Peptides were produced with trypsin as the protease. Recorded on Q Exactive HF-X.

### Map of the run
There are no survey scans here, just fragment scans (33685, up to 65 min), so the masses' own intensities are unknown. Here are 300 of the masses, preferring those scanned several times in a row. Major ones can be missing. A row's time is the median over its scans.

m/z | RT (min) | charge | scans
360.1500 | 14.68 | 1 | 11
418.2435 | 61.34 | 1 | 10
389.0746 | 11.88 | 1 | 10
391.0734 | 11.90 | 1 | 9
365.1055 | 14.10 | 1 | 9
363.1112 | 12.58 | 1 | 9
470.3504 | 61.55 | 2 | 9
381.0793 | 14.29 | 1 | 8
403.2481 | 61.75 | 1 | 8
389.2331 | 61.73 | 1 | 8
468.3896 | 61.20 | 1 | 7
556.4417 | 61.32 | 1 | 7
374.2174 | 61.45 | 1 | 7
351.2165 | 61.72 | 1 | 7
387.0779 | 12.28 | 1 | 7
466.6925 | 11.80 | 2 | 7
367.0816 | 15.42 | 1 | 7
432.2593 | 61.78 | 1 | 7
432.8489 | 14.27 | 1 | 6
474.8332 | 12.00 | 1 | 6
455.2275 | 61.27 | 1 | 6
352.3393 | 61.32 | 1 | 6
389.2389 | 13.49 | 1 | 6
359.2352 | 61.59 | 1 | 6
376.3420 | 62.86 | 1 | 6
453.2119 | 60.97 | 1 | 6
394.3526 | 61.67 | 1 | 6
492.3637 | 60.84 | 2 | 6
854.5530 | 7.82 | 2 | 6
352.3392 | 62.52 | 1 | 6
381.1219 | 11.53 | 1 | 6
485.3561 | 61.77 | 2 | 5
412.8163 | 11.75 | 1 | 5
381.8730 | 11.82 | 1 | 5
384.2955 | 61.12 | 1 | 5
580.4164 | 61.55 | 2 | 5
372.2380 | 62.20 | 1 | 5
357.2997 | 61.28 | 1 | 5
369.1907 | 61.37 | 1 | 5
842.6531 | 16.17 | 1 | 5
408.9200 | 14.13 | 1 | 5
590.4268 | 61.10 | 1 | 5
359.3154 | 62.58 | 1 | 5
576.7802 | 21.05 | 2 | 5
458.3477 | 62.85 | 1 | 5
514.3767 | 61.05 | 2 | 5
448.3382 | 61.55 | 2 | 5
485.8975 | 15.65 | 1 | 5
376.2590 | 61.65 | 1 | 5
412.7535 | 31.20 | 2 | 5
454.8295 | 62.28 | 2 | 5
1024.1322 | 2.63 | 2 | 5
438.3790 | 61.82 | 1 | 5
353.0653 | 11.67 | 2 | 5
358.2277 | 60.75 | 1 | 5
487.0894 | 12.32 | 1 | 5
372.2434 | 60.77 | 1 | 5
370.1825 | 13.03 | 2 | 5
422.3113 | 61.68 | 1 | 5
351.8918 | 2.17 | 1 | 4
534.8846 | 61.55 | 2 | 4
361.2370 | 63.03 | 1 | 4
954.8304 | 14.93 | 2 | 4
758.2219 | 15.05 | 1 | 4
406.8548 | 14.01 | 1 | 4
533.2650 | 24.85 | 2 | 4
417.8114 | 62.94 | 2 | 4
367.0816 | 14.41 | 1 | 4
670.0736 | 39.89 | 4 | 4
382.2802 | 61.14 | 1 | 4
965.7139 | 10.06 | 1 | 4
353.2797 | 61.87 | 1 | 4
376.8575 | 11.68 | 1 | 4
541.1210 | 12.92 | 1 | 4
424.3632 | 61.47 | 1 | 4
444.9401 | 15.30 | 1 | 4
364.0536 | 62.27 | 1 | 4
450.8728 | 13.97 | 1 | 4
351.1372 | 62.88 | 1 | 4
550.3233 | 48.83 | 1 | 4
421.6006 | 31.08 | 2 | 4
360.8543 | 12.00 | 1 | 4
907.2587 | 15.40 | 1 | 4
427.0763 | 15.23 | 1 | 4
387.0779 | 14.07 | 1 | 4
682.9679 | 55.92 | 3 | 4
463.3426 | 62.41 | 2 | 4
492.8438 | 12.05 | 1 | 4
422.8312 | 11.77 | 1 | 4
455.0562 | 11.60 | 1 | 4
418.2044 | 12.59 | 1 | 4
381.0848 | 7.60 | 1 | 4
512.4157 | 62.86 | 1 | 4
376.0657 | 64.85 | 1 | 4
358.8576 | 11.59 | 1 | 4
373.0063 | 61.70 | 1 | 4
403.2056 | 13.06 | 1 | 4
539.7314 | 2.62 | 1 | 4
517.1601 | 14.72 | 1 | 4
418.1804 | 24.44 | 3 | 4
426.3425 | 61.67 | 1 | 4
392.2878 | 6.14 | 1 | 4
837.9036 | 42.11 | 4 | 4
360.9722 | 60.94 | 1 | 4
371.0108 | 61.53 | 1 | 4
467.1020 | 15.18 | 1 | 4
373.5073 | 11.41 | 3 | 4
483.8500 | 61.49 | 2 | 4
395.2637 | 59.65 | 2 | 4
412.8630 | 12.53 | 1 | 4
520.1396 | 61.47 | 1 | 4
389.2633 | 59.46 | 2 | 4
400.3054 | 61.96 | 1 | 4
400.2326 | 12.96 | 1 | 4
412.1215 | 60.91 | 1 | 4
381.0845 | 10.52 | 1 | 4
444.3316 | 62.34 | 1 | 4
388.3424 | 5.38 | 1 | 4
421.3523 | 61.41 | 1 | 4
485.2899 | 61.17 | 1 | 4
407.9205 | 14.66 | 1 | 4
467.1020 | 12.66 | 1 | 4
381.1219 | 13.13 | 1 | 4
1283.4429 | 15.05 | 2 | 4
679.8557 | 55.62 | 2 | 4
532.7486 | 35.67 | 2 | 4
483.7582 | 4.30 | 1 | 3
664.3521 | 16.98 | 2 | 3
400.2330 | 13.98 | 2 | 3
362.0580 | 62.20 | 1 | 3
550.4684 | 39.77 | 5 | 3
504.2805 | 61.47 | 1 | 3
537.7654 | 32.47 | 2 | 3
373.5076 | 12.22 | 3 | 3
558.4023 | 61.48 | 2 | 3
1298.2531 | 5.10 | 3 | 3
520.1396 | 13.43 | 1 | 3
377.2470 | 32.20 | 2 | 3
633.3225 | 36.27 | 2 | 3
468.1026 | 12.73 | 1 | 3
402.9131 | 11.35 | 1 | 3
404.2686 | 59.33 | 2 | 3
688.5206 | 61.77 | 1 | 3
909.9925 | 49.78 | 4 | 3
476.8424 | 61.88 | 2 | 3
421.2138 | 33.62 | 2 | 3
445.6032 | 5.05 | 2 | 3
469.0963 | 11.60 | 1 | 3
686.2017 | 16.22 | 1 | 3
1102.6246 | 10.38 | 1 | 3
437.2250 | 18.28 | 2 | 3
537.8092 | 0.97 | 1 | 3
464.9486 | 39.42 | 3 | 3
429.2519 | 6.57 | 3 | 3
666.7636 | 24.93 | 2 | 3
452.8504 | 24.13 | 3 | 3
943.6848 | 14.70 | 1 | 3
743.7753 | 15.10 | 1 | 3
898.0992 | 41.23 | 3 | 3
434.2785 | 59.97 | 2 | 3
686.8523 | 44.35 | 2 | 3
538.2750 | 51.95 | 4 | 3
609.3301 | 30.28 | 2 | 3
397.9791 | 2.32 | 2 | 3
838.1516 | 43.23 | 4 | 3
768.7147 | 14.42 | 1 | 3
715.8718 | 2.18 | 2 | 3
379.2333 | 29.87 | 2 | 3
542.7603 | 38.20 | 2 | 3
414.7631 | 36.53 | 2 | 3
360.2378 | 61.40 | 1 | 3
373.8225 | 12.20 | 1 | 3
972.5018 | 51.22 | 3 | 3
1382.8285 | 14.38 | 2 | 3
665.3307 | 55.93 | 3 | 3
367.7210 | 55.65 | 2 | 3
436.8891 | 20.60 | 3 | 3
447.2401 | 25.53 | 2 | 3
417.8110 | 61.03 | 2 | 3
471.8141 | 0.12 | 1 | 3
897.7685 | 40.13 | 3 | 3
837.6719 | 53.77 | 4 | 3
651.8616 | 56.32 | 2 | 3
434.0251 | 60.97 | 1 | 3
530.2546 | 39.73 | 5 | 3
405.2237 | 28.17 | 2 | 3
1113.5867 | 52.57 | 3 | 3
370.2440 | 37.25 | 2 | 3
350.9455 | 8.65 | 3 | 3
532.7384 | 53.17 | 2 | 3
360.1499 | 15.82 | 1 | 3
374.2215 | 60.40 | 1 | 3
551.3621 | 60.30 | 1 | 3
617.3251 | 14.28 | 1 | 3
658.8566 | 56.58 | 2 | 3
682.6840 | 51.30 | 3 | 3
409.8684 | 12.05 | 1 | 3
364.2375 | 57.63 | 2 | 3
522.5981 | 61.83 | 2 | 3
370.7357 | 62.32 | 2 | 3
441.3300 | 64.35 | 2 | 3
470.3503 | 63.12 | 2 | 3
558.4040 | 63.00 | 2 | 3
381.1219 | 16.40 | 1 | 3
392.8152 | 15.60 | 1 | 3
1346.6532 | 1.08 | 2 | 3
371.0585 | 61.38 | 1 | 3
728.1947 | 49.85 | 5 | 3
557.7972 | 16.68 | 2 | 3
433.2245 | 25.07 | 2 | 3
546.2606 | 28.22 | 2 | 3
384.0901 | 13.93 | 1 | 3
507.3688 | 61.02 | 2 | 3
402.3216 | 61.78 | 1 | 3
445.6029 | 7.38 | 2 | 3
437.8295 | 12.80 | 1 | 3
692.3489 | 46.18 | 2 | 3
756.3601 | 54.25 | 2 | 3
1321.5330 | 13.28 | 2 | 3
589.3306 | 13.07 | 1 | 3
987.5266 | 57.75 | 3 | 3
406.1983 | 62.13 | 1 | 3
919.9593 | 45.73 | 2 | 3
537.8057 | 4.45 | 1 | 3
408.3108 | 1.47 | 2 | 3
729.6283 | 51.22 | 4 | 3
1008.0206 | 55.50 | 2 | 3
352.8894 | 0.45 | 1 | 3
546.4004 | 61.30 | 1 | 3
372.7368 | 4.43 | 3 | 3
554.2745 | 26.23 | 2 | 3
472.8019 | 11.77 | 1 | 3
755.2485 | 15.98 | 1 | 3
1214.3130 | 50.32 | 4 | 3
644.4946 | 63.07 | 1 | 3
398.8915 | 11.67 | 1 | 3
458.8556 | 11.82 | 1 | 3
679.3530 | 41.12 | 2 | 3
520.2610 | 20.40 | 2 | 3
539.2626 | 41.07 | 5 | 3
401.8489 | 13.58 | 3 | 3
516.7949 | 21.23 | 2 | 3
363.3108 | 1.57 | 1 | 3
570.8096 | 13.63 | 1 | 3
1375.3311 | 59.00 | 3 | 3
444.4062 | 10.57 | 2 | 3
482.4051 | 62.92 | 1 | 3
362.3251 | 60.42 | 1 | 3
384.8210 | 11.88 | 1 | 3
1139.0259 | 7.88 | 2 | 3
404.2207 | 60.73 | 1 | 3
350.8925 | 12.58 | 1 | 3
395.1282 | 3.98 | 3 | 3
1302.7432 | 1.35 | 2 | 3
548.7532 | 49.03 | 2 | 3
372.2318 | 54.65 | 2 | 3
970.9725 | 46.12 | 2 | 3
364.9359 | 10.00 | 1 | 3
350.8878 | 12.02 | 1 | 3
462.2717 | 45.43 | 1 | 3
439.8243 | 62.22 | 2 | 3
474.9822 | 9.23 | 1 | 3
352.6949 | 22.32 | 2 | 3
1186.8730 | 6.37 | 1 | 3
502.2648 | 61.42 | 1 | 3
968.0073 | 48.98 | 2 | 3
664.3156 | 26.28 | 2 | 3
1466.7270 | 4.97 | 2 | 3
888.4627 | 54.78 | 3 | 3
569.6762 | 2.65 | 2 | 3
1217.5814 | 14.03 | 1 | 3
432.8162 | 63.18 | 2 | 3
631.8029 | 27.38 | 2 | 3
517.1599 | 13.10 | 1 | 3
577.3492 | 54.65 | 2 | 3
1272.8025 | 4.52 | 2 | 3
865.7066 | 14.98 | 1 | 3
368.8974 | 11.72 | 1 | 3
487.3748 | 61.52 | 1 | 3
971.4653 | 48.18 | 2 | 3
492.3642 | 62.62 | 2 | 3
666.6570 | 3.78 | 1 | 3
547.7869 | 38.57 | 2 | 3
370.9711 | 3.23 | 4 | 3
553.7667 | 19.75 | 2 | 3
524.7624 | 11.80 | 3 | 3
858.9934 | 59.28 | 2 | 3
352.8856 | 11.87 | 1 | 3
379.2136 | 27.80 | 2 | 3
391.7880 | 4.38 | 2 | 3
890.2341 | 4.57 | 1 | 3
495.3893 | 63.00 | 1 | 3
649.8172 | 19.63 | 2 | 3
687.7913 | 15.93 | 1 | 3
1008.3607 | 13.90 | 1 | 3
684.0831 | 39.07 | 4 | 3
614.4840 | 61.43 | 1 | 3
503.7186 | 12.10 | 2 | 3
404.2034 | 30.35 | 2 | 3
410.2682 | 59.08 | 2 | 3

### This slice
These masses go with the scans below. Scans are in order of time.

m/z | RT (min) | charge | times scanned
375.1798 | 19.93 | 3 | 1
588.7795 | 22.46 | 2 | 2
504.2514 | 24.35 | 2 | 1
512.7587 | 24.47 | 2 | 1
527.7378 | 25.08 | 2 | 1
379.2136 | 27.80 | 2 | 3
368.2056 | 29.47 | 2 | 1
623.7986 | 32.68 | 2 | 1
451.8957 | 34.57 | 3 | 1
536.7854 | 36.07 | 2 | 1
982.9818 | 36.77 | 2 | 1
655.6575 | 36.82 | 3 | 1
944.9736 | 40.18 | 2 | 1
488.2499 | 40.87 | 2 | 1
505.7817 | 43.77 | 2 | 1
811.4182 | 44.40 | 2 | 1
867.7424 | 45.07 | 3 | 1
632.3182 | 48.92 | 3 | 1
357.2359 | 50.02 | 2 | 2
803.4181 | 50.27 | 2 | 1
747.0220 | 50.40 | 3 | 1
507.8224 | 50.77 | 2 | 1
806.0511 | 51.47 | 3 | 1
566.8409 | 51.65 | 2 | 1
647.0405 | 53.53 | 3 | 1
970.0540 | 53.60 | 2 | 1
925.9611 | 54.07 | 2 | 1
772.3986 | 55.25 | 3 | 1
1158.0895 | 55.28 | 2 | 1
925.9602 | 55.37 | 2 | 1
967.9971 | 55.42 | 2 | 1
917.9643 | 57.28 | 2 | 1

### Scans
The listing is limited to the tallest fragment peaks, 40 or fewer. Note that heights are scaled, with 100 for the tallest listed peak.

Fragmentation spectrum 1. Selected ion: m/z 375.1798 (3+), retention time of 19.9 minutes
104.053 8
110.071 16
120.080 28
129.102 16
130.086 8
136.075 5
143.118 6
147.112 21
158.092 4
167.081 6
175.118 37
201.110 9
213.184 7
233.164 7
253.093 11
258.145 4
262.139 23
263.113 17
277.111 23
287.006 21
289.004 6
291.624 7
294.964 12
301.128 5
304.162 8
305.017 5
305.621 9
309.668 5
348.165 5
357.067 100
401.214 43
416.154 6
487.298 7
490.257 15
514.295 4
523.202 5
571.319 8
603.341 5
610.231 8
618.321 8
Ion assignments: 401.214 is y3 | 175.118 is y1 | 277.111 is b4++ | 110.071 is Imm-H | 253.093 is b2 | 201.110 is y3++ | 305.621 is b5++ | 304.162 is y2 | 571.319 is y5 | 610.231 is b5 | 416.154 is b3 | 136.075 is Imm-Y | 158.092 is y1-NH3 | 514.295 is y4
Peptide: DHYHGLPER, near certain, 99%

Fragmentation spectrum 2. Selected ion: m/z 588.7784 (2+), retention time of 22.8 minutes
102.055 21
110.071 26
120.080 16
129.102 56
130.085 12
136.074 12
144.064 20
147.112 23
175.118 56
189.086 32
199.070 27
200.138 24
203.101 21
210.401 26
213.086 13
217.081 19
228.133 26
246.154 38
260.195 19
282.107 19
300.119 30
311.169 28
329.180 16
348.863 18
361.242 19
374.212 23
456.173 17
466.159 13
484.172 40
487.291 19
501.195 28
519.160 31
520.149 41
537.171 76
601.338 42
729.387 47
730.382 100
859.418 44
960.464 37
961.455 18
Ion assignments: 730.382 is y6 | 175.118 is y1 | 859.418 is y7 | 601.338 is y5 | 246.154 is y2 | 960.464 is y8 | 189.086 is a2 | 300.119 is b3-H2O | 199.070 is b2-H2O | 374.212 is y3 | 102.055 is Imm-E | 487.291 is y4 | 217.081 is b2
Peptide: DTTEENLQAR, near certain, 99%

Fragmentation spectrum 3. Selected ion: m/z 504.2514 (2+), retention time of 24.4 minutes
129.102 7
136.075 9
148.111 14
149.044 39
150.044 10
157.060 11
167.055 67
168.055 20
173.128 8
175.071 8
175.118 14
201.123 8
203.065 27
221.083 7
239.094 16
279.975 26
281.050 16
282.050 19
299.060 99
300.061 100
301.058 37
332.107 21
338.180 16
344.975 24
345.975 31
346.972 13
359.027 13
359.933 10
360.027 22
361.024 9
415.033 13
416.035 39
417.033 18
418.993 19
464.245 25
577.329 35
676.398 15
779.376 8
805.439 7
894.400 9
Ion assignments: 577.329 is y5 | 203.065 is b2 | 464.245 is y4 | 332.107 is b3 | 676.398 is y6 | 175.118 is y1 | 175.071 is a2 | 805.439 is y7
Peptide: SDEVLSTTR, very likely, 90%

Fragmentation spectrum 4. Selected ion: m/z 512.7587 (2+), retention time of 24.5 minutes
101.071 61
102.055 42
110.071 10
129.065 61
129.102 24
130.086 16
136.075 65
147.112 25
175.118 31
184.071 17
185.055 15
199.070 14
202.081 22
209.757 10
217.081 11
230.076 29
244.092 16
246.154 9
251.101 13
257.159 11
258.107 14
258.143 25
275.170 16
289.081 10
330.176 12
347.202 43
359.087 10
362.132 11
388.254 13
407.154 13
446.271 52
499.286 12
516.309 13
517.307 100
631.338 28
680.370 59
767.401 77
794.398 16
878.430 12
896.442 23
Ion assignments: 517.307 is y5 | 767.401 is y7 | 136.075 is Imm-Y | 101.071 is a2 | 129.065 is b2 | 680.370 is y6 | 446.271 is y4 | 347.202 is y3 | 102.055 is Imm-E | 175.118 is y1 | 896.442 is y8 | 199.070 is int(ES-H2O) | 258.107 is b3 | 251.101 is int(SY) | 330.176 is y3-NH3 | 878.430 is y8-H2O | 217.081 is int(ES) | 246.154 is y2
Peptide: GAESYAVTAR, near certain, 99%
Further peaks fit a co-eluting peptide: NDYDQLQK/2 at m/z 512.24, with 147.112 is y1 | 230.076 is b2 | 275.170 is y2 | 388.254 is y3 | 516.309 is y4 | 631.338 is y5 | 794.398 is y6

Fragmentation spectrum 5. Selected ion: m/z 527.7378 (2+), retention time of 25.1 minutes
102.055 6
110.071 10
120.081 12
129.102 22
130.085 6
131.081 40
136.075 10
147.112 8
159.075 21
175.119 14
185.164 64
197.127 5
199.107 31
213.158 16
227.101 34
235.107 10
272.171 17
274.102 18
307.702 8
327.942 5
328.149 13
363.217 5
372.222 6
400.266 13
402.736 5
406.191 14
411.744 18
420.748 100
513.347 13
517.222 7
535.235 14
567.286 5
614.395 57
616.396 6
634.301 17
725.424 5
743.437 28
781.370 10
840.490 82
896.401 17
Ion assignments: 131.081 is a2 | 129.102 is y1-H2O | 159.075 is b2 | 274.102 is b3 | 896.401 is y8 | 634.301 is y6 | 535.235 is y5 | 406.191 is y4 | 120.081 is Imm-F | 781.370 is y7 | 147.112 is y1 | 517.222 is y5-H2O | 130.085 is y1-NH3 | 102.055 is Imm-E
Peptide: SADFVEGSDK, near certain, 99%
Further peaks fit a co-eluting peptide: IVPETLKPR/2 at m/z 526.83, with 175.119 is y1 | 213.158 is b2 | 272.171 is y2 | 400.266 is y3 | 513.347 is y4 | 614.395 is y5 | 743.437 is y6 | 840.490 is y7

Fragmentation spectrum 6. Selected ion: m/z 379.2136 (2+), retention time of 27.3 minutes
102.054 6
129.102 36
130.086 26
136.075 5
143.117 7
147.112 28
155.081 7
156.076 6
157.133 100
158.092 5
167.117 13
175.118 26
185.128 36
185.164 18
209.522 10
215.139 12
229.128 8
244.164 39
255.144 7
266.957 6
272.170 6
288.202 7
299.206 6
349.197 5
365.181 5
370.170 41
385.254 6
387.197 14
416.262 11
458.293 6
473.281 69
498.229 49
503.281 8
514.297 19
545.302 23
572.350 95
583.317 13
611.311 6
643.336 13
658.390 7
Ion assignments: 498.229 is b5 | 370.170 is b4 | 129.102 is y1-H2O | 147.112 is y1 | 130.086 is y1-NH3 | 583.317 is a6 | 255.144 is a3 | 611.311 is b6 | 158.092 is a2
Peptide: QGPSQLK, likely, 70%; or none of these, long shot, 30%

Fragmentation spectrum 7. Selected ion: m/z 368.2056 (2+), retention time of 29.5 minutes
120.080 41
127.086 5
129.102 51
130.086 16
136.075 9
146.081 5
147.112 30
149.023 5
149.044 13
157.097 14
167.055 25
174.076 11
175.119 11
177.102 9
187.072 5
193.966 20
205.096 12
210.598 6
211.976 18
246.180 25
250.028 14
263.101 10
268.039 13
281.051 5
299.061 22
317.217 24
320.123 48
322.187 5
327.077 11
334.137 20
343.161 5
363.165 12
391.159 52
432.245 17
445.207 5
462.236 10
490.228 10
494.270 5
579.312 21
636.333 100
Ion assignments: 636.333 is y6 | 391.159 is int(GFDA) | 129.102 is a2 | 320.123 is int(GFD) | 120.080 is Imm-F | 147.112 is y1 | 246.180 is y2 | 317.217 is y3 | 579.312 is y5 | 334.137 is int(FDA) | 432.245 is y4 | 130.086 is y1-NH3 | 157.097 is b2 | 205.096 is int(GF) | 263.101 is int(FD) | 490.228 is b5 | 462.236 is a5 | 177.102 is int(GF-CO) | 187.072 is int(DA)
Peptide: VGFDAVK, near certain, 99%

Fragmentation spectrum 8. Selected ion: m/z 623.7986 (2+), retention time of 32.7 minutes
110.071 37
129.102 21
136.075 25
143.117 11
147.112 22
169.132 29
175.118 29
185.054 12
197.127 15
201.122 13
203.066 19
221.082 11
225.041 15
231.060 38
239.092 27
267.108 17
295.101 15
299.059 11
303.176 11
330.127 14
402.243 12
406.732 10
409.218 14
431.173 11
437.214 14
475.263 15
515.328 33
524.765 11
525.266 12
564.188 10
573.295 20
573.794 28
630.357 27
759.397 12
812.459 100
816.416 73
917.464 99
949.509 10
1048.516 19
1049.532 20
Ion assignments: none
Peptide: unassigned

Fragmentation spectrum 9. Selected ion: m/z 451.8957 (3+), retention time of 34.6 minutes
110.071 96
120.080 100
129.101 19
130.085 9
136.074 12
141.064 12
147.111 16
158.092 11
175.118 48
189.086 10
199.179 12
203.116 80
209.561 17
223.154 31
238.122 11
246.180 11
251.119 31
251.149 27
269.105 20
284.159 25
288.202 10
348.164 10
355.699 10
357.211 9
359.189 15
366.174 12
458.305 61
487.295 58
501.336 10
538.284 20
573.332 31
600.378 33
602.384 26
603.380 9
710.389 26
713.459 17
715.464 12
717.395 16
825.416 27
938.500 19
Ion assignments: 120.080 is Imm-F | 110.071 is Imm-H | 458.305 is y4 | 175.118 is y1 | 573.332 is y5 | 223.154 is int(HL-CO) | 251.119 is a2 | 825.416 is y7 | 251.149 is int(HL) | 710.389 is y6 | 538.284 is y9++ | 269.105 is int(MH) | 938.500 is y8 | 359.189 is y9+++ | 366.174 is int(HLD) | 158.092 is y1-NH3 | 288.202 is y2 | 355.699 is y6++
Peptide: FMHLDHDGIIR, near certain, 99%

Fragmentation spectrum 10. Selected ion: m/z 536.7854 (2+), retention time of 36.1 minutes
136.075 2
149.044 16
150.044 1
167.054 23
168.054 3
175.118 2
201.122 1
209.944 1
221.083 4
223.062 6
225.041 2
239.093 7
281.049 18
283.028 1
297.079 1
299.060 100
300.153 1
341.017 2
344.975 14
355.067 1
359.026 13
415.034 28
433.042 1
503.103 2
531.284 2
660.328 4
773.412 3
Ion assignments: 660.328 is y6 | 773.412 is y7 | 531.284 is y5 | 175.118 is y1 | 300.153 is b3
Peptide: ADILEAEGVR, very likely, 90%

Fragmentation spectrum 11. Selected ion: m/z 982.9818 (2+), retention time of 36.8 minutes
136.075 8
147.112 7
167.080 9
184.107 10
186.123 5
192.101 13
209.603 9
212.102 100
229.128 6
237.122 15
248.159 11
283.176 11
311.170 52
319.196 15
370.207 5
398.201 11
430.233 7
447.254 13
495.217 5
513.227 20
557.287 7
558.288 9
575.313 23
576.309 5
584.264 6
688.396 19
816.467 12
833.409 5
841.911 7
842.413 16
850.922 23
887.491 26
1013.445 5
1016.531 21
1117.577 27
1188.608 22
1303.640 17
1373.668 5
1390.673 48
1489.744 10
Ion assignments: 212.102 is int(PN) | 311.170 is int(PNV) | 1390.673 is y13 | 1117.577 is y10 | 887.491 is y8 | 575.313 is y5 | 850.922 is y16++ | 1188.608 is y11 | 1016.531 is y9 | 513.227 is int(PNVSD) | 688.396 is y6 | 1303.640 is y12 | 842.413 is y16-NH3++ | 237.122 is a2 | 319.196 is y3 | 447.254 is y4 | 398.201 is int(PNVS) | 248.159 is y2 | 1489.744 is y14 | 184.107 is int(PN-CO) | 558.288 is y5-NH3 | 136.075 is Imm-Y | 430.233 is y4-NH3 | 841.911 is y16-H2O++ | 147.112 is y1 | 584.264 is int(PNVSDA) | 370.207 is int(QIQ)
Peptide: YTPNVSDATEAQIQQATK, near certain, 99%

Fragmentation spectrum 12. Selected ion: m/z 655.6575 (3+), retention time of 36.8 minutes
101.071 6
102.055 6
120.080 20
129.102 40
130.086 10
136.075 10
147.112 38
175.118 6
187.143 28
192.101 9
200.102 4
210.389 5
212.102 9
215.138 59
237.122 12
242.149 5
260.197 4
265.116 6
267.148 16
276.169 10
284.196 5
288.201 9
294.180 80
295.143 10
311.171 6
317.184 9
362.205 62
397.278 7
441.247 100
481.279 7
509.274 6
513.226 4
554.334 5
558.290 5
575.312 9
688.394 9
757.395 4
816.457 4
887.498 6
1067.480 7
The same neutral mass as scan 11, in a different charge state and at about the same time. The peaks in common include that scan's y1, y5, y6 and y8.
Ion assignments: 129.102 is y1-H2O | 147.112 is y1 | 237.122 is a2 | 136.075 is Imm-Y | 130.086 is y1-NH3 | 575.312 is y5 | 688.394 is y6 | 887.498 is y8 | 101.071 is Imm-Q | 102.055 is Imm-E | 265.116 is b2 | 558.290 is y5-NH3 | 816.457 is y7
Peptide: YTPNVSDATEAQIQQATK, very likely, 90%

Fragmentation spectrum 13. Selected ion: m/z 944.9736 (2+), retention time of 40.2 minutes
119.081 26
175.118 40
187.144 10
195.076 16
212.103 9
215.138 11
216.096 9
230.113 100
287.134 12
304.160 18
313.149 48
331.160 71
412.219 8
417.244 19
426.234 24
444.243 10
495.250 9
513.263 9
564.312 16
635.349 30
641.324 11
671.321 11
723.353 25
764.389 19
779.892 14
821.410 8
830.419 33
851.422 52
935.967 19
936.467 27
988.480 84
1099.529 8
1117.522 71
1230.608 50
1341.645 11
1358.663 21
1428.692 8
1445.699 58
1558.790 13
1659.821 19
Ion assignments: 230.113 is b2 | 988.480 is y8 | 331.160 is b3 | 1117.522 is y9 | 1445.699 is y12 | 851.422 is y7 | 1230.608 is y10 | 313.149 is b3-H2O | 175.118 is y1 | 830.419 is y14++ | 635.349 is y5 | 936.467 is prec-H2O++ 13C | 723.353 is y12++ | 426.234 is b4-H2O | 1358.663 is y11 | 935.967 is prec-H2O++ | 417.244 is y3 | 1659.821 is y14 | 764.389 is y6 | 304.160 is y2 | 564.312 is y4 | 779.892 is y13++ | 1558.790 is y13 | 287.134 is y2-NH3 | 1341.645 is y11-NH3 | 671.321 is y11-NH3++ | 641.324 is b6-H2O | 215.138 is int(TL) | 187.144 is int(TL-CO) | 444.243 is b4 | 216.096 is int(SQ) | 513.263 is b5-H2O | 212.103 is b2-H2O | 821.410 is y14-H2O++
Peptide: TQTLSQLEHSEAFIER, near certain, 99%

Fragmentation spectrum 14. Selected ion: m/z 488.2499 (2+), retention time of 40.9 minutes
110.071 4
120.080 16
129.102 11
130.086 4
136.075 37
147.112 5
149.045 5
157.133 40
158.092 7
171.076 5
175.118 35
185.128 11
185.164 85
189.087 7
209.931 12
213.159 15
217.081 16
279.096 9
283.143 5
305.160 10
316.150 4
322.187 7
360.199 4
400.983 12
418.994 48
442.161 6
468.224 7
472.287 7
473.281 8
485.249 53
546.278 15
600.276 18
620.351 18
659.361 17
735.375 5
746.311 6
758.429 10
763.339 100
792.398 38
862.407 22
Ion assignments: 763.339 is y5 | 185.164 is a2 | 485.249 is y3 | 136.075 is Imm-Y | 175.118 is y1 | 862.407 is y6 | 600.276 is y4 | 120.080 is Imm-F | 213.159 is b2 | 305.160 is y2-NH3 | 279.096 is int(YD) | 322.187 is y2 | 158.092 is y1-NH3 | 468.224 is y3-NH3 | 442.161 is int(YDY) | 746.311 is y5-NH3
Peptide: IVYDYFR, near certain, 99%

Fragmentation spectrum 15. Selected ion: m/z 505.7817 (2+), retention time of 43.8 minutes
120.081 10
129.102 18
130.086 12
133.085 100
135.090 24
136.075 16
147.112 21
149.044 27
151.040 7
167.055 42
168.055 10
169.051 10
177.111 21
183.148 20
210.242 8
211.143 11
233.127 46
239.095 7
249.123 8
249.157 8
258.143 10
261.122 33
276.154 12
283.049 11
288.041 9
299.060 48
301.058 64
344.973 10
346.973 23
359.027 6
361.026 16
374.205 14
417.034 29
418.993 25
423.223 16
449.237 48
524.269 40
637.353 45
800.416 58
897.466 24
Ion assignments: 800.416 is y6 | 449.237 is y7++ | 637.353 is y5 | 524.269 is y4 | 897.466 is y7 | 147.112 is y1 | 183.148 is a2 | 129.102 is y1-H2O | 136.075 is Imm-Y | 423.223 is y3 | 374.205 is b3 | 130.086 is y1-NH3 | 276.154 is y2 | 211.143 is b2 | 258.143 is y2-H2O | 120.081 is Imm-F
Peptide: LPYITFEK, near certain, 99%

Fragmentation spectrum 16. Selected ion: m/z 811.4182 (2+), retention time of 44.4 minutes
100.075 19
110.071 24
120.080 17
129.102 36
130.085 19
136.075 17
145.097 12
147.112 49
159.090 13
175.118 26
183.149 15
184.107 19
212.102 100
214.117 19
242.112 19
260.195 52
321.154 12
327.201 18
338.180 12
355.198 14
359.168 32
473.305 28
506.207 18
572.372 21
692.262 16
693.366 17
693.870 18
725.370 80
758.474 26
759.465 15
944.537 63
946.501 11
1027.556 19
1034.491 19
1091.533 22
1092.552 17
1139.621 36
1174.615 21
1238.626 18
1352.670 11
Ion assignments: 725.370 is y13++ | 944.537 is y9 | 260.195 is y2 | 147.112 is y1 | 129.102 is y1-H2O | 359.168 is int(PNF) | 473.305 is y4 | 758.474 is y7 | 572.372 is y5 | 130.085 is y1-NH3 | 327.201 is int(NVL) | 693.870 is y13-CH4SO++ 13C | 1238.626 is y11 | 506.207 is int(PNFM(+15.99)) | 120.080 is Imm-F | 693.366 is y13-CH4SO++ | 692.262 is int(PNFM(+15.99)GE) | 145.097 is a2 | 1352.670 is y12
Peptide: ATPNFM(+15.99)GESVVNVLK, near certain, 99%

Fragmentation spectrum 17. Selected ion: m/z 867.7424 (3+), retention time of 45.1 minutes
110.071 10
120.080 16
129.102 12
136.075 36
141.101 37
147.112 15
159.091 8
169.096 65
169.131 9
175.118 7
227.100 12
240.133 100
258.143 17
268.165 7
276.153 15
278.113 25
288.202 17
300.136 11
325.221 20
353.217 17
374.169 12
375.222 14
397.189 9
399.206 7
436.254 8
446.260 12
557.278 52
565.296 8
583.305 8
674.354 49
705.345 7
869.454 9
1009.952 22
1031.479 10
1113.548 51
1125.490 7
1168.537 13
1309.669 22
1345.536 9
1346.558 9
Ion assignments: 240.133 is b3 | 169.096 is b2 | 674.354 is y6 | 141.101 is a2 | 136.075 is Imm-Y | 1009.952 is y16++ | 325.221 is a4 | 353.217 is b4 | 258.143 is y2-H2O | 120.080 is Imm-F | 276.153 is y2 | 147.112 is y1 | 375.222 is y3 | 1168.537 is y10 | 374.169 is int(PEF) | 446.260 is y4 | 129.102 is y1-H2O | 227.100 is int(EP) | 300.136 is int(PMA) | 110.071 is Imm-H | 1031.479 is y9 | 565.296 is b6-H2O | 583.305 is b6 | 159.091 is Imm-W | 436.254 is b5-H2O | 399.206 is int(PMAV)
Peptide: PAALTEPEFYWQHNQDPMAVEK, near certain, 99%

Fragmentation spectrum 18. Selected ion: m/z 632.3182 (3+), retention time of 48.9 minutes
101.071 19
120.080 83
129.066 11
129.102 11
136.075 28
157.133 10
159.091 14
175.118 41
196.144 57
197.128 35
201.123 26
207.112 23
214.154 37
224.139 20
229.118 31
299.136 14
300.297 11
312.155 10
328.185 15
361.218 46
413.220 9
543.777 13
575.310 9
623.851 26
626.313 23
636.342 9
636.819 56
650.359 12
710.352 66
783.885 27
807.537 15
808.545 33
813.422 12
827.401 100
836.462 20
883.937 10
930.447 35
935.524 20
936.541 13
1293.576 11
Ion assignments: 827.401 is y13++ | 120.080 is Imm-F | 710.352 is b11++ | 636.819 is y10++ | 361.218 is y3 | 175.118 is y1 | 214.154 is a2 | 930.447 is y8 | 783.885 is y12++ | 201.123 is int(LS) | 626.313 is prec-H2O+++ | 224.139 is b2-H2O | 101.071 is a1 | 159.091 is Imm-W | 543.777 is y9++ | 312.155 is b3-NH3 | 883.937 is y14++ | 575.310 is y5
Peptide: QLSFFWRPEEVDVSR, near certain, 99%
Further peaks fit a co-eluting peptide: DLVVSLAYQVR/2 at m/z 631.86, with 229.118 is b2 | 328.185 is b3 | 636.342 is y5 | 836.462 is y7 | 935.524 is y8

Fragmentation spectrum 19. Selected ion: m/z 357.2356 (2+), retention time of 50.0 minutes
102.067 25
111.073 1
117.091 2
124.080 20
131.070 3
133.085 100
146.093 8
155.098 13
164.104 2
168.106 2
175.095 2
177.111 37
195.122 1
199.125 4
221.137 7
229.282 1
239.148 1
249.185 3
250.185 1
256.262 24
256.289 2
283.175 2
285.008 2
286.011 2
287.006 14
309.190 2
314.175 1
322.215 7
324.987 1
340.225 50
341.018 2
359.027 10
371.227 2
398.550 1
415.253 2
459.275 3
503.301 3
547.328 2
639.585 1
Ion assignments: none
Peptide: unidentified

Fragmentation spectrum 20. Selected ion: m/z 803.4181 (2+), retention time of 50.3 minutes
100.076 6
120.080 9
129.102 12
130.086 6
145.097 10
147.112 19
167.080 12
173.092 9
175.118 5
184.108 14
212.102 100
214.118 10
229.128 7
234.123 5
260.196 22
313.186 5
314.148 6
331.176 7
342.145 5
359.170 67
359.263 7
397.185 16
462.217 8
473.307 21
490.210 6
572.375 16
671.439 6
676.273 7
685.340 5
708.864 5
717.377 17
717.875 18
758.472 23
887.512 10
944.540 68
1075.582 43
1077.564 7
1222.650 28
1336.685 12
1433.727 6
Relative to scan 16, this peptide measures about 16.00 Da lighter. Recurring here: scan 16's y1, y2, y4, y5, y7 and y9. Moved by the same mass, divided by the ion's charge: that scan's y11 to 1222.650, y12 to 1336.685, y13++ to 717.377.
Ion assignments: 212.102 is int(PN) | 944.540 is y9 | 359.170 is int(PNF) | 1075.582 is y10 | 1222.650 is y11 | 758.472 is y7 | 260.196 is y2 | 473.307 is y4 | 147.112 is y1 | 717.875 is y13++ 13C | 717.377 is y13++ | 572.375 is y5 | 184.108 is int(PN-CO) | 129.102 is y1-H2O | 1336.685 is y12 | 214.118 is int(VN) | 887.512 is y8 | 145.097 is a2 | 120.080 is Imm-F | 173.092 is b2 | 676.273 is int(PNFMGE) | 359.263 is y3 | 130.086 is y1-NH3 | 490.210 is int(PNFM) | 671.439 is y6 | 1433.727 is y13 | 708.864 is y13-NH3++ | 313.186 is int(VVN)
Peptide: ATPNFMGESVVNVLK, near certain, 99%

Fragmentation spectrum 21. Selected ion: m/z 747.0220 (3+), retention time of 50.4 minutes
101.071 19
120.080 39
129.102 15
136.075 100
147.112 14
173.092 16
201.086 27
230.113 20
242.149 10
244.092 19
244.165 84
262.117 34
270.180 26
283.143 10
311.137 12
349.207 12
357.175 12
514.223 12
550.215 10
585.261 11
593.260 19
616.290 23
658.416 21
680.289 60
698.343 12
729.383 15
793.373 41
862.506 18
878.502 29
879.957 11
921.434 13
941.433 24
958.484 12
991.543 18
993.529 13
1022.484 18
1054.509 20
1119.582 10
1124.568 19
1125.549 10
Ion assignments: 136.075 is Imm-Y | 244.165 is y2 | 680.289 is y6 | 793.373 is y7 | 201.086 is b2 | 941.433 is b9 | 616.290 is y6-CH4SO | 230.113 is a3 | 1054.509 is b10 | 593.260 is y5 | 101.071 is Imm-Q | 244.092 is int(DQ) | 1022.484 is y9 | 173.092 is a2 | 129.102 is y1-H2O | 147.112 is y1 | 921.434 is y8 | 357.175 is int(LDQ) | 698.343 is b7 | 958.484 is y9-CH4SO | 514.223 is b5 | 585.261 is b6 | 242.149 is int(QL)
Peptide: AEGQQALDQLYTQLSSM(+15.99)DPK, near certain, 99%

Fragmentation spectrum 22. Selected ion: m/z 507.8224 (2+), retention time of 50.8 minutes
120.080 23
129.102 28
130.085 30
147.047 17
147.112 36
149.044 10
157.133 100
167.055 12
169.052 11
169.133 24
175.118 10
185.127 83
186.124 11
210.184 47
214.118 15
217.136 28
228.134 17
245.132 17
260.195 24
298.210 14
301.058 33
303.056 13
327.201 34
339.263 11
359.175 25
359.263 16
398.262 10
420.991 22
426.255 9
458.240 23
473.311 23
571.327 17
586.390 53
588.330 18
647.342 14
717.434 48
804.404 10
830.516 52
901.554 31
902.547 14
Ion assignments: 157.133 is a2 | 185.127 is b2 | 586.390 is y5 | 830.516 is y7 | 717.434 is y6 | 147.112 is y1 | 327.201 is int(LNV) | 901.554 is y8 | 130.085 is y1-NH3 | 129.102 is y1-H2O | 217.136 is int(LM-CO) | 359.175 is int(MLN) | 260.195 is y2 | 458.240 is int(MLNV) | 473.311 is y4 | 228.134 is int(LN) | 245.132 is int(LM) | 359.263 is y3 | 214.118 is int(NV) | 298.210 is b3 | 186.124 is int(NV-CO)
Peptide: LALMLNVLK, near certain, 99%

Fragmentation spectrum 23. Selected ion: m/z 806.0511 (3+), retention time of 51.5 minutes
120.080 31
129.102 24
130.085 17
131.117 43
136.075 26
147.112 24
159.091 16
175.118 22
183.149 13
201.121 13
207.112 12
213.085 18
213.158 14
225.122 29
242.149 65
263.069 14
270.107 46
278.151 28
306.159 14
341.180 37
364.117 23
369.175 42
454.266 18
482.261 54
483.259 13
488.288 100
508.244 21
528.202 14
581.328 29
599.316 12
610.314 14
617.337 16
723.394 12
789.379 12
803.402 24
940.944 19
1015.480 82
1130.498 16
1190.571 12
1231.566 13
Ion assignments: 488.288 is y4 | 1015.480 is y8 | 242.149 is b2 | 270.107 is int(PGD) | 369.175 is int(PGDV) | 581.328 is int(PGDVLV) | 225.122 is b2-NH3 | 278.151 is y2 | 129.102 is y1-H2O | 803.402 is y6 | 147.112 is y1 | 364.117 is int(TDM(+15.99)) | 508.244 is y8++ | 213.085 is int(DP) | 130.085 is y1-NH3 | 617.337 is y5 | 159.091 is Imm-W | 1130.498 is y9 | 528.202 is int(PDWE) | 213.158 is int(VL) | 263.069 is int(DM(+15.99)) | 610.314 is b6 | 201.121 is int(VT) | 1231.566 is y10 | 599.316 is y5-H2O | 723.394 is b7
Peptide: IQPGDVLVTDM(+15.99)TDPDWEPIMK, near certain, 99%

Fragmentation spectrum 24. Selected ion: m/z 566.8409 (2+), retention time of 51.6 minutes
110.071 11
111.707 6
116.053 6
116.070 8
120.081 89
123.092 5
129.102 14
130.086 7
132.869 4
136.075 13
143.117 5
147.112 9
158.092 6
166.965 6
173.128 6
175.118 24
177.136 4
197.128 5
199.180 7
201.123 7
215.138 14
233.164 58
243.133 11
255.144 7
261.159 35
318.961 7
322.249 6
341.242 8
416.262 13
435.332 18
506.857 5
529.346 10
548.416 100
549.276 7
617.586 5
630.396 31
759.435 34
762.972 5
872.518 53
Ion assignments: 120.081 is Imm-F | 233.164 is a2 | 872.518 is y8 | 261.159 is b2 | 759.435 is y7 | 630.396 is y6 | 175.118 is y1 | 215.138 is int(TL) | 416.262 is y4 | 243.133 is int(LE) | 529.346 is y5 | 158.092 is y1-NH3 | 197.128 is int(TL-H2O)
Peptide: FLLETLAAVR, near certain, 99%

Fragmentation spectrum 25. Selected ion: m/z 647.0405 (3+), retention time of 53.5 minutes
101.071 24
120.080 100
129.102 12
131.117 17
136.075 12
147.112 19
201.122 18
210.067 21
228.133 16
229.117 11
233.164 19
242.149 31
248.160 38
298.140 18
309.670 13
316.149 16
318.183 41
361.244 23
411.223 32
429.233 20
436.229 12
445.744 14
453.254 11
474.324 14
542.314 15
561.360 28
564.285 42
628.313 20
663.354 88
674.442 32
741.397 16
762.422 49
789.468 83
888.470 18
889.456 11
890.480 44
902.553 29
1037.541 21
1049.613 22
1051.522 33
Ion assignments: 120.080 is Imm-F | 663.354 is b6 | 789.468 is y7 | 762.422 is b7 | 890.480 is b8 | 564.285 is b5 | 248.160 is y2 | 674.442 is y6 | 902.553 is y8 | 561.360 is y5 | 101.071 is Imm-Q | 361.244 is y3 | 1049.613 is y9 | 1037.541 is b9 | 429.233 is int(IDLS) | 147.112 is y1 | 201.122 is int(LS) | 298.140 is int(DLS-H2O) | 316.149 is int(DLS) | 228.133 is int(LN) | 474.324 is y4 | 445.744 is b8++ | 129.102 is y1-H2O | 436.229 is b4 | 229.117 is int(ID)
Peptide: ALNHQVVQFIDLSLITK, near certain, 99%

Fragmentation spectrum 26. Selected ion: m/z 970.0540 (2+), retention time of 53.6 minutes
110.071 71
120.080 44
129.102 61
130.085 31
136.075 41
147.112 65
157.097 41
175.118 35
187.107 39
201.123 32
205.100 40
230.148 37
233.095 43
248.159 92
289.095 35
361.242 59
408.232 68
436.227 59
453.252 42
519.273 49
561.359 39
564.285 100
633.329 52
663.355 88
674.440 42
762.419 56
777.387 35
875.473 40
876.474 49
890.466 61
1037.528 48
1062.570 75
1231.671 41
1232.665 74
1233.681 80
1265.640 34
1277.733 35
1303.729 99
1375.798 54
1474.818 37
Same neutral mass as scan 25, at another charge and at about the same time. Shared peaks include that scan's b5, b6, b7, y1, y2, y3, y5 and y6.
Ion assignments: 564.285 is b5 | 248.159 is y2 | 663.355 is b6 | 110.071 is Imm-H | 408.232 is a4 | 147.112 is y1 | 129.102 is y1-H2O | 436.227 is b4 | 361.242 is y3 | 762.419 is b7 | 1375.798 is y12 | 633.329 is b11++ | 519.273 is b9++ | 120.080 is Imm-F | 674.440 is y6 | 561.359 is y5 | 230.148 is y2-H2O | 201.123 is int(LS) | 130.085 is y1-NH3
Peptide: ALNHQVVQFIDLSLITK, near certain, 99%

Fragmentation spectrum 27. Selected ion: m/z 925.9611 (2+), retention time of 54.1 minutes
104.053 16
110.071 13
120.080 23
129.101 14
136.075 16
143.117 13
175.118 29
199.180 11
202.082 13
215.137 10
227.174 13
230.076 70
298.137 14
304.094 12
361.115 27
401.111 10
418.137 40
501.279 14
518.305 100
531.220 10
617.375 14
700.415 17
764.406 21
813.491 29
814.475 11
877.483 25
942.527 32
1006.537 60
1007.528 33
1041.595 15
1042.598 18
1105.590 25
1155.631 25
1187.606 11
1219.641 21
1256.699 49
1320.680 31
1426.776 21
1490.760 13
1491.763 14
Ion assignments: 518.305 is y4 | 230.076 is b2 | 1006.537 is y8 | 1256.699 is y11-CH4SO | 418.137 is b4 | 1320.680 is y11 | 813.491 is y7-CH4SO | 175.118 is y1 | 361.115 is b3 | 877.483 is y7 | 1105.590 is y9 | 120.080 is Imm-F | 1219.641 is y10 | 764.406 is y6 | 104.053 is Imm-M | 501.279 is y4-NH3 | 617.375 is y5 | 202.082 is a2 | 304.094 is int(DMG) | 401.111 is b4-NH3 | 215.137 is int(LT) | 531.220 is b5
Peptide: NDMGLTNVEIM(+15.99)VPFVR, near certain, 99%

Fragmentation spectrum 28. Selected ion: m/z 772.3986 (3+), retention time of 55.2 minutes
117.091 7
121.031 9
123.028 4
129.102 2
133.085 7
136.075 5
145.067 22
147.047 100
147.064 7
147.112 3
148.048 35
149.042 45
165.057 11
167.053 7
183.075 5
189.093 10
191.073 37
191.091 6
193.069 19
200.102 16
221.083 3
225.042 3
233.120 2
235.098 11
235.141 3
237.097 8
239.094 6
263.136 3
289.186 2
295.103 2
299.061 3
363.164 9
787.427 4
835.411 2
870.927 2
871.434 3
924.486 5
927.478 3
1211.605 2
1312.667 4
Ion assignments: 200.102 is b2 | 363.164 is b3 | 136.075 is Imm-Y | 183.075 is b2-NH3 | 924.486 is y10 | 787.427 is y9 | 1312.667 is y14 | 871.434 is y18++ 13C | 927.478 is y19++ | 147.112 is y1 | 1211.605 is y13 | 129.102 is y1-H2O | 870.927 is y18++ | 835.411 is y17++ | 289.186 is y3
Peptide: AQYVLAEEVTGMVHGAEGLAAAK, very likely, 90%

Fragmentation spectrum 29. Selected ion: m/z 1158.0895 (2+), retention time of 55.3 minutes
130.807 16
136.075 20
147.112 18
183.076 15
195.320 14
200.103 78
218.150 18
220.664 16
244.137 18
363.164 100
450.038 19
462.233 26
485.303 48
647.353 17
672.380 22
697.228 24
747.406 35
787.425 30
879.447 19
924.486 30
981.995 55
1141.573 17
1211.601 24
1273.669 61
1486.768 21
Same neutral mass as scan 28, in a different charge state and at about the same time. Recurring here: that scan's b2, b3, y1, y9, y10 and y13.
Ion assignments: 363.164 is b3 | 200.103 is b2 | 787.425 is y9 | 924.486 is y10 | 462.233 is b4 | 1211.601 is y13 | 136.075 is Imm-Y | 218.150 is y2 | 147.112 is y1 | 183.076 is b2-NH3
Peptide: AQYVLAEEVTGMVHGAEGLAAAK, very likely, 90%

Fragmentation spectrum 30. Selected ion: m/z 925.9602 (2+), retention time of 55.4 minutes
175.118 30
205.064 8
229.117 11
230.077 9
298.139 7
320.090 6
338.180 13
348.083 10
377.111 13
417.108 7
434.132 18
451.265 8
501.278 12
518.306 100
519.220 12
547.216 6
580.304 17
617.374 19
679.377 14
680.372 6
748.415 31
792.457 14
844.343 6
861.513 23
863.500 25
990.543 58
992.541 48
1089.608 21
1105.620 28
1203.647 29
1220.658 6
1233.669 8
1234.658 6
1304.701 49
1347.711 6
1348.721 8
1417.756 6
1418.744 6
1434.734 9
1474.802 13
Same precursor as scan 27. A modification may sit on another residue here, which would move the fragments between the two sites. Recurring here: scan 27's b2, y1, y4 and y5.
Ion assignments: 518.306 is y4 | 990.543 is y8 | 1304.701 is y11 | 748.415 is y6 | 175.118 is y1 | 1203.647 is y10 | 1089.608 is y9 | 617.374 is y5 | 434.132 is b4 | 377.111 is b3 | 1474.802 is y13 | 501.278 is y4-NH3 | 519.220 is a5 | 229.117 is int(VE) | 230.077 is b2 | 205.064 is int(M(+15.99)G) | 417.108 is b4-NH3 | 844.343 is b8-NH3 | 547.216 is b5 | 320.090 is int(DM(+15.99)G)
Peptide: NDM(+15.99)GLTNVEIMVPFVR, near certain, 99%

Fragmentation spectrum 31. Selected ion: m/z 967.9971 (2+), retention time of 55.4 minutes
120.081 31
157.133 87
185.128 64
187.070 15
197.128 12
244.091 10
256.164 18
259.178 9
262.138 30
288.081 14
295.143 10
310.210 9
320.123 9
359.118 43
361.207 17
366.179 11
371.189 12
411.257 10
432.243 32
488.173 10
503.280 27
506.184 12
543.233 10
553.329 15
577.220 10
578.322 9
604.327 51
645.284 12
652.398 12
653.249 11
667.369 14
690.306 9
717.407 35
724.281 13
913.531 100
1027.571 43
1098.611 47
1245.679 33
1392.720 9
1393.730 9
Ion assignments: 913.531 is y9 | 157.133 is a2 | 185.128 is b2 | 604.327 is y6 | 1098.611 is y11 | 359.118 is int(ADGD) | 1027.571 is y10 | 717.407 is y7 | 1245.679 is y12 | 432.243 is y4 | 120.081 is Imm-F | 262.138 is y2 | 503.280 is y5 | 256.164 is b3 | 361.207 is y3 | 553.329 is int(PVLTAA) | 187.070 is int(AD) | 288.081 is int(DGD) | 371.189 is b4 | 197.128 is int(PV) | 366.179 is int(FFA) | 543.233 is b6 | 244.091 is int(ADG) | 295.143 is int(FF) | 411.257 is int(PVLT) | 310.210 is int(PVL) | 690.306 is b7 | 320.123 is int(GDF)
Peptide: AIADGDFFANPVLTAAVDK, near certain, 99%

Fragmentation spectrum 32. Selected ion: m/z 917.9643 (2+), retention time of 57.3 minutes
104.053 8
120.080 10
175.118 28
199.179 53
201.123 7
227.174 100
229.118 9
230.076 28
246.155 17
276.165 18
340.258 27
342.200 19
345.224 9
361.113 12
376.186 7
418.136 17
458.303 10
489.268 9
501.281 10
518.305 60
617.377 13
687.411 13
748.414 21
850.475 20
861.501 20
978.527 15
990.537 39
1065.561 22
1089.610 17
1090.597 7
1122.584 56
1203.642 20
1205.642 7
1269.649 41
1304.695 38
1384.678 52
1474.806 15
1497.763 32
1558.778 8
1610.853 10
Compared with scan 30, the neutral mass is about 15.99 Da lighter. The peaks in common include scan 30's y4, y5, y6, y8, y9, y10, y11 and y13. Shifted by that mass: that scan's b3 to 361.113, b4 to 418.136.
Ion assignments: 518.305 is y4 | 990.537 is y8 | 1304.695 is y11 | 230.076 is b2 | 175.118 is y1 | 748.414 is y6 | 1203.642 is y10 | 861.501 is y7 | 342.200 is int(VEI) | 418.136 is b4 | 1089.610 is y9 | 1474.806 is y13 | 617.377 is y5 | 361.113 is b3 | 501.281 is y4-NH3 | 120.080 is Imm-F | 104.053 is Imm-M
Peptide: NDMGLTNVEIMVPFVR, near certain, 99%

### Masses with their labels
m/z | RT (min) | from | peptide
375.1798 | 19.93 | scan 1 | DHYHGLPER
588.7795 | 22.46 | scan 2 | DTTEENLQAR
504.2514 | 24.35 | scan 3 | SDEVLSTTR
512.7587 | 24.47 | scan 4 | GAESYAVTAR
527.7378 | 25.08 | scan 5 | SADFVEGSDK
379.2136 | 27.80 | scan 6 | QGPSQLK (uncertain)
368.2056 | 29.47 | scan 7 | VGFDAVK
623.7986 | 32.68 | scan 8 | no label
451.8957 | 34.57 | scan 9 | FMHLDHDGIIR
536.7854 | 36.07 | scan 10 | ADILEAEGVR
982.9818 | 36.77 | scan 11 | YTPNVSDATEAQIQQATK
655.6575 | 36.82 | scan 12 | YTPNVSDATEAQIQQATK
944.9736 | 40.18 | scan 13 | TQTLSQLEHSEAFIER
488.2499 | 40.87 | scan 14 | IVYDYFR
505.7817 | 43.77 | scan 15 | LPYITFEK
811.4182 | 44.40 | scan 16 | ATPNFM(+15.99)GESVVNVLK
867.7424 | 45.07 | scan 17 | PAALTEPEFYWQHNQDPMAVEK
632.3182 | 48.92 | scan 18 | QLSFFWRPEEVDVSR
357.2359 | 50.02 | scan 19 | no label
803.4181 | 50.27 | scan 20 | ATPNFMGESVVNVLK
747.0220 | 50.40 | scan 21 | AEGQQALDQLYTQLSSM(+15.99)DPK
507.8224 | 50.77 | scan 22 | LALMLNVLK
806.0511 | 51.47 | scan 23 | IQPGDVLVTDM(+15.99)TDPDWEPIMK
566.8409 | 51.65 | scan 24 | FLLETLAAVR
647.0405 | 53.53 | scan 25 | ALNHQVVQFIDLSLITK
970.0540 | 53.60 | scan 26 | ALNHQVVQFIDLSLITK
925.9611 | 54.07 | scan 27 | NDMGLTNVEIM(+15.99)VPFVR
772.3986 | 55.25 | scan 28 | AQYVLAEEVTGMVHGAEGLAAAK
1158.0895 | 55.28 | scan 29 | AQYVLAEEVTGMVHGAEGLAAAK
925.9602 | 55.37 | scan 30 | NDM(+15.99)GLTNVEIMVPFVR
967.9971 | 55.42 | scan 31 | AIADGDFFANPVLTAAVDK
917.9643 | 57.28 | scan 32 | NDMGLTNVEIMVPFVR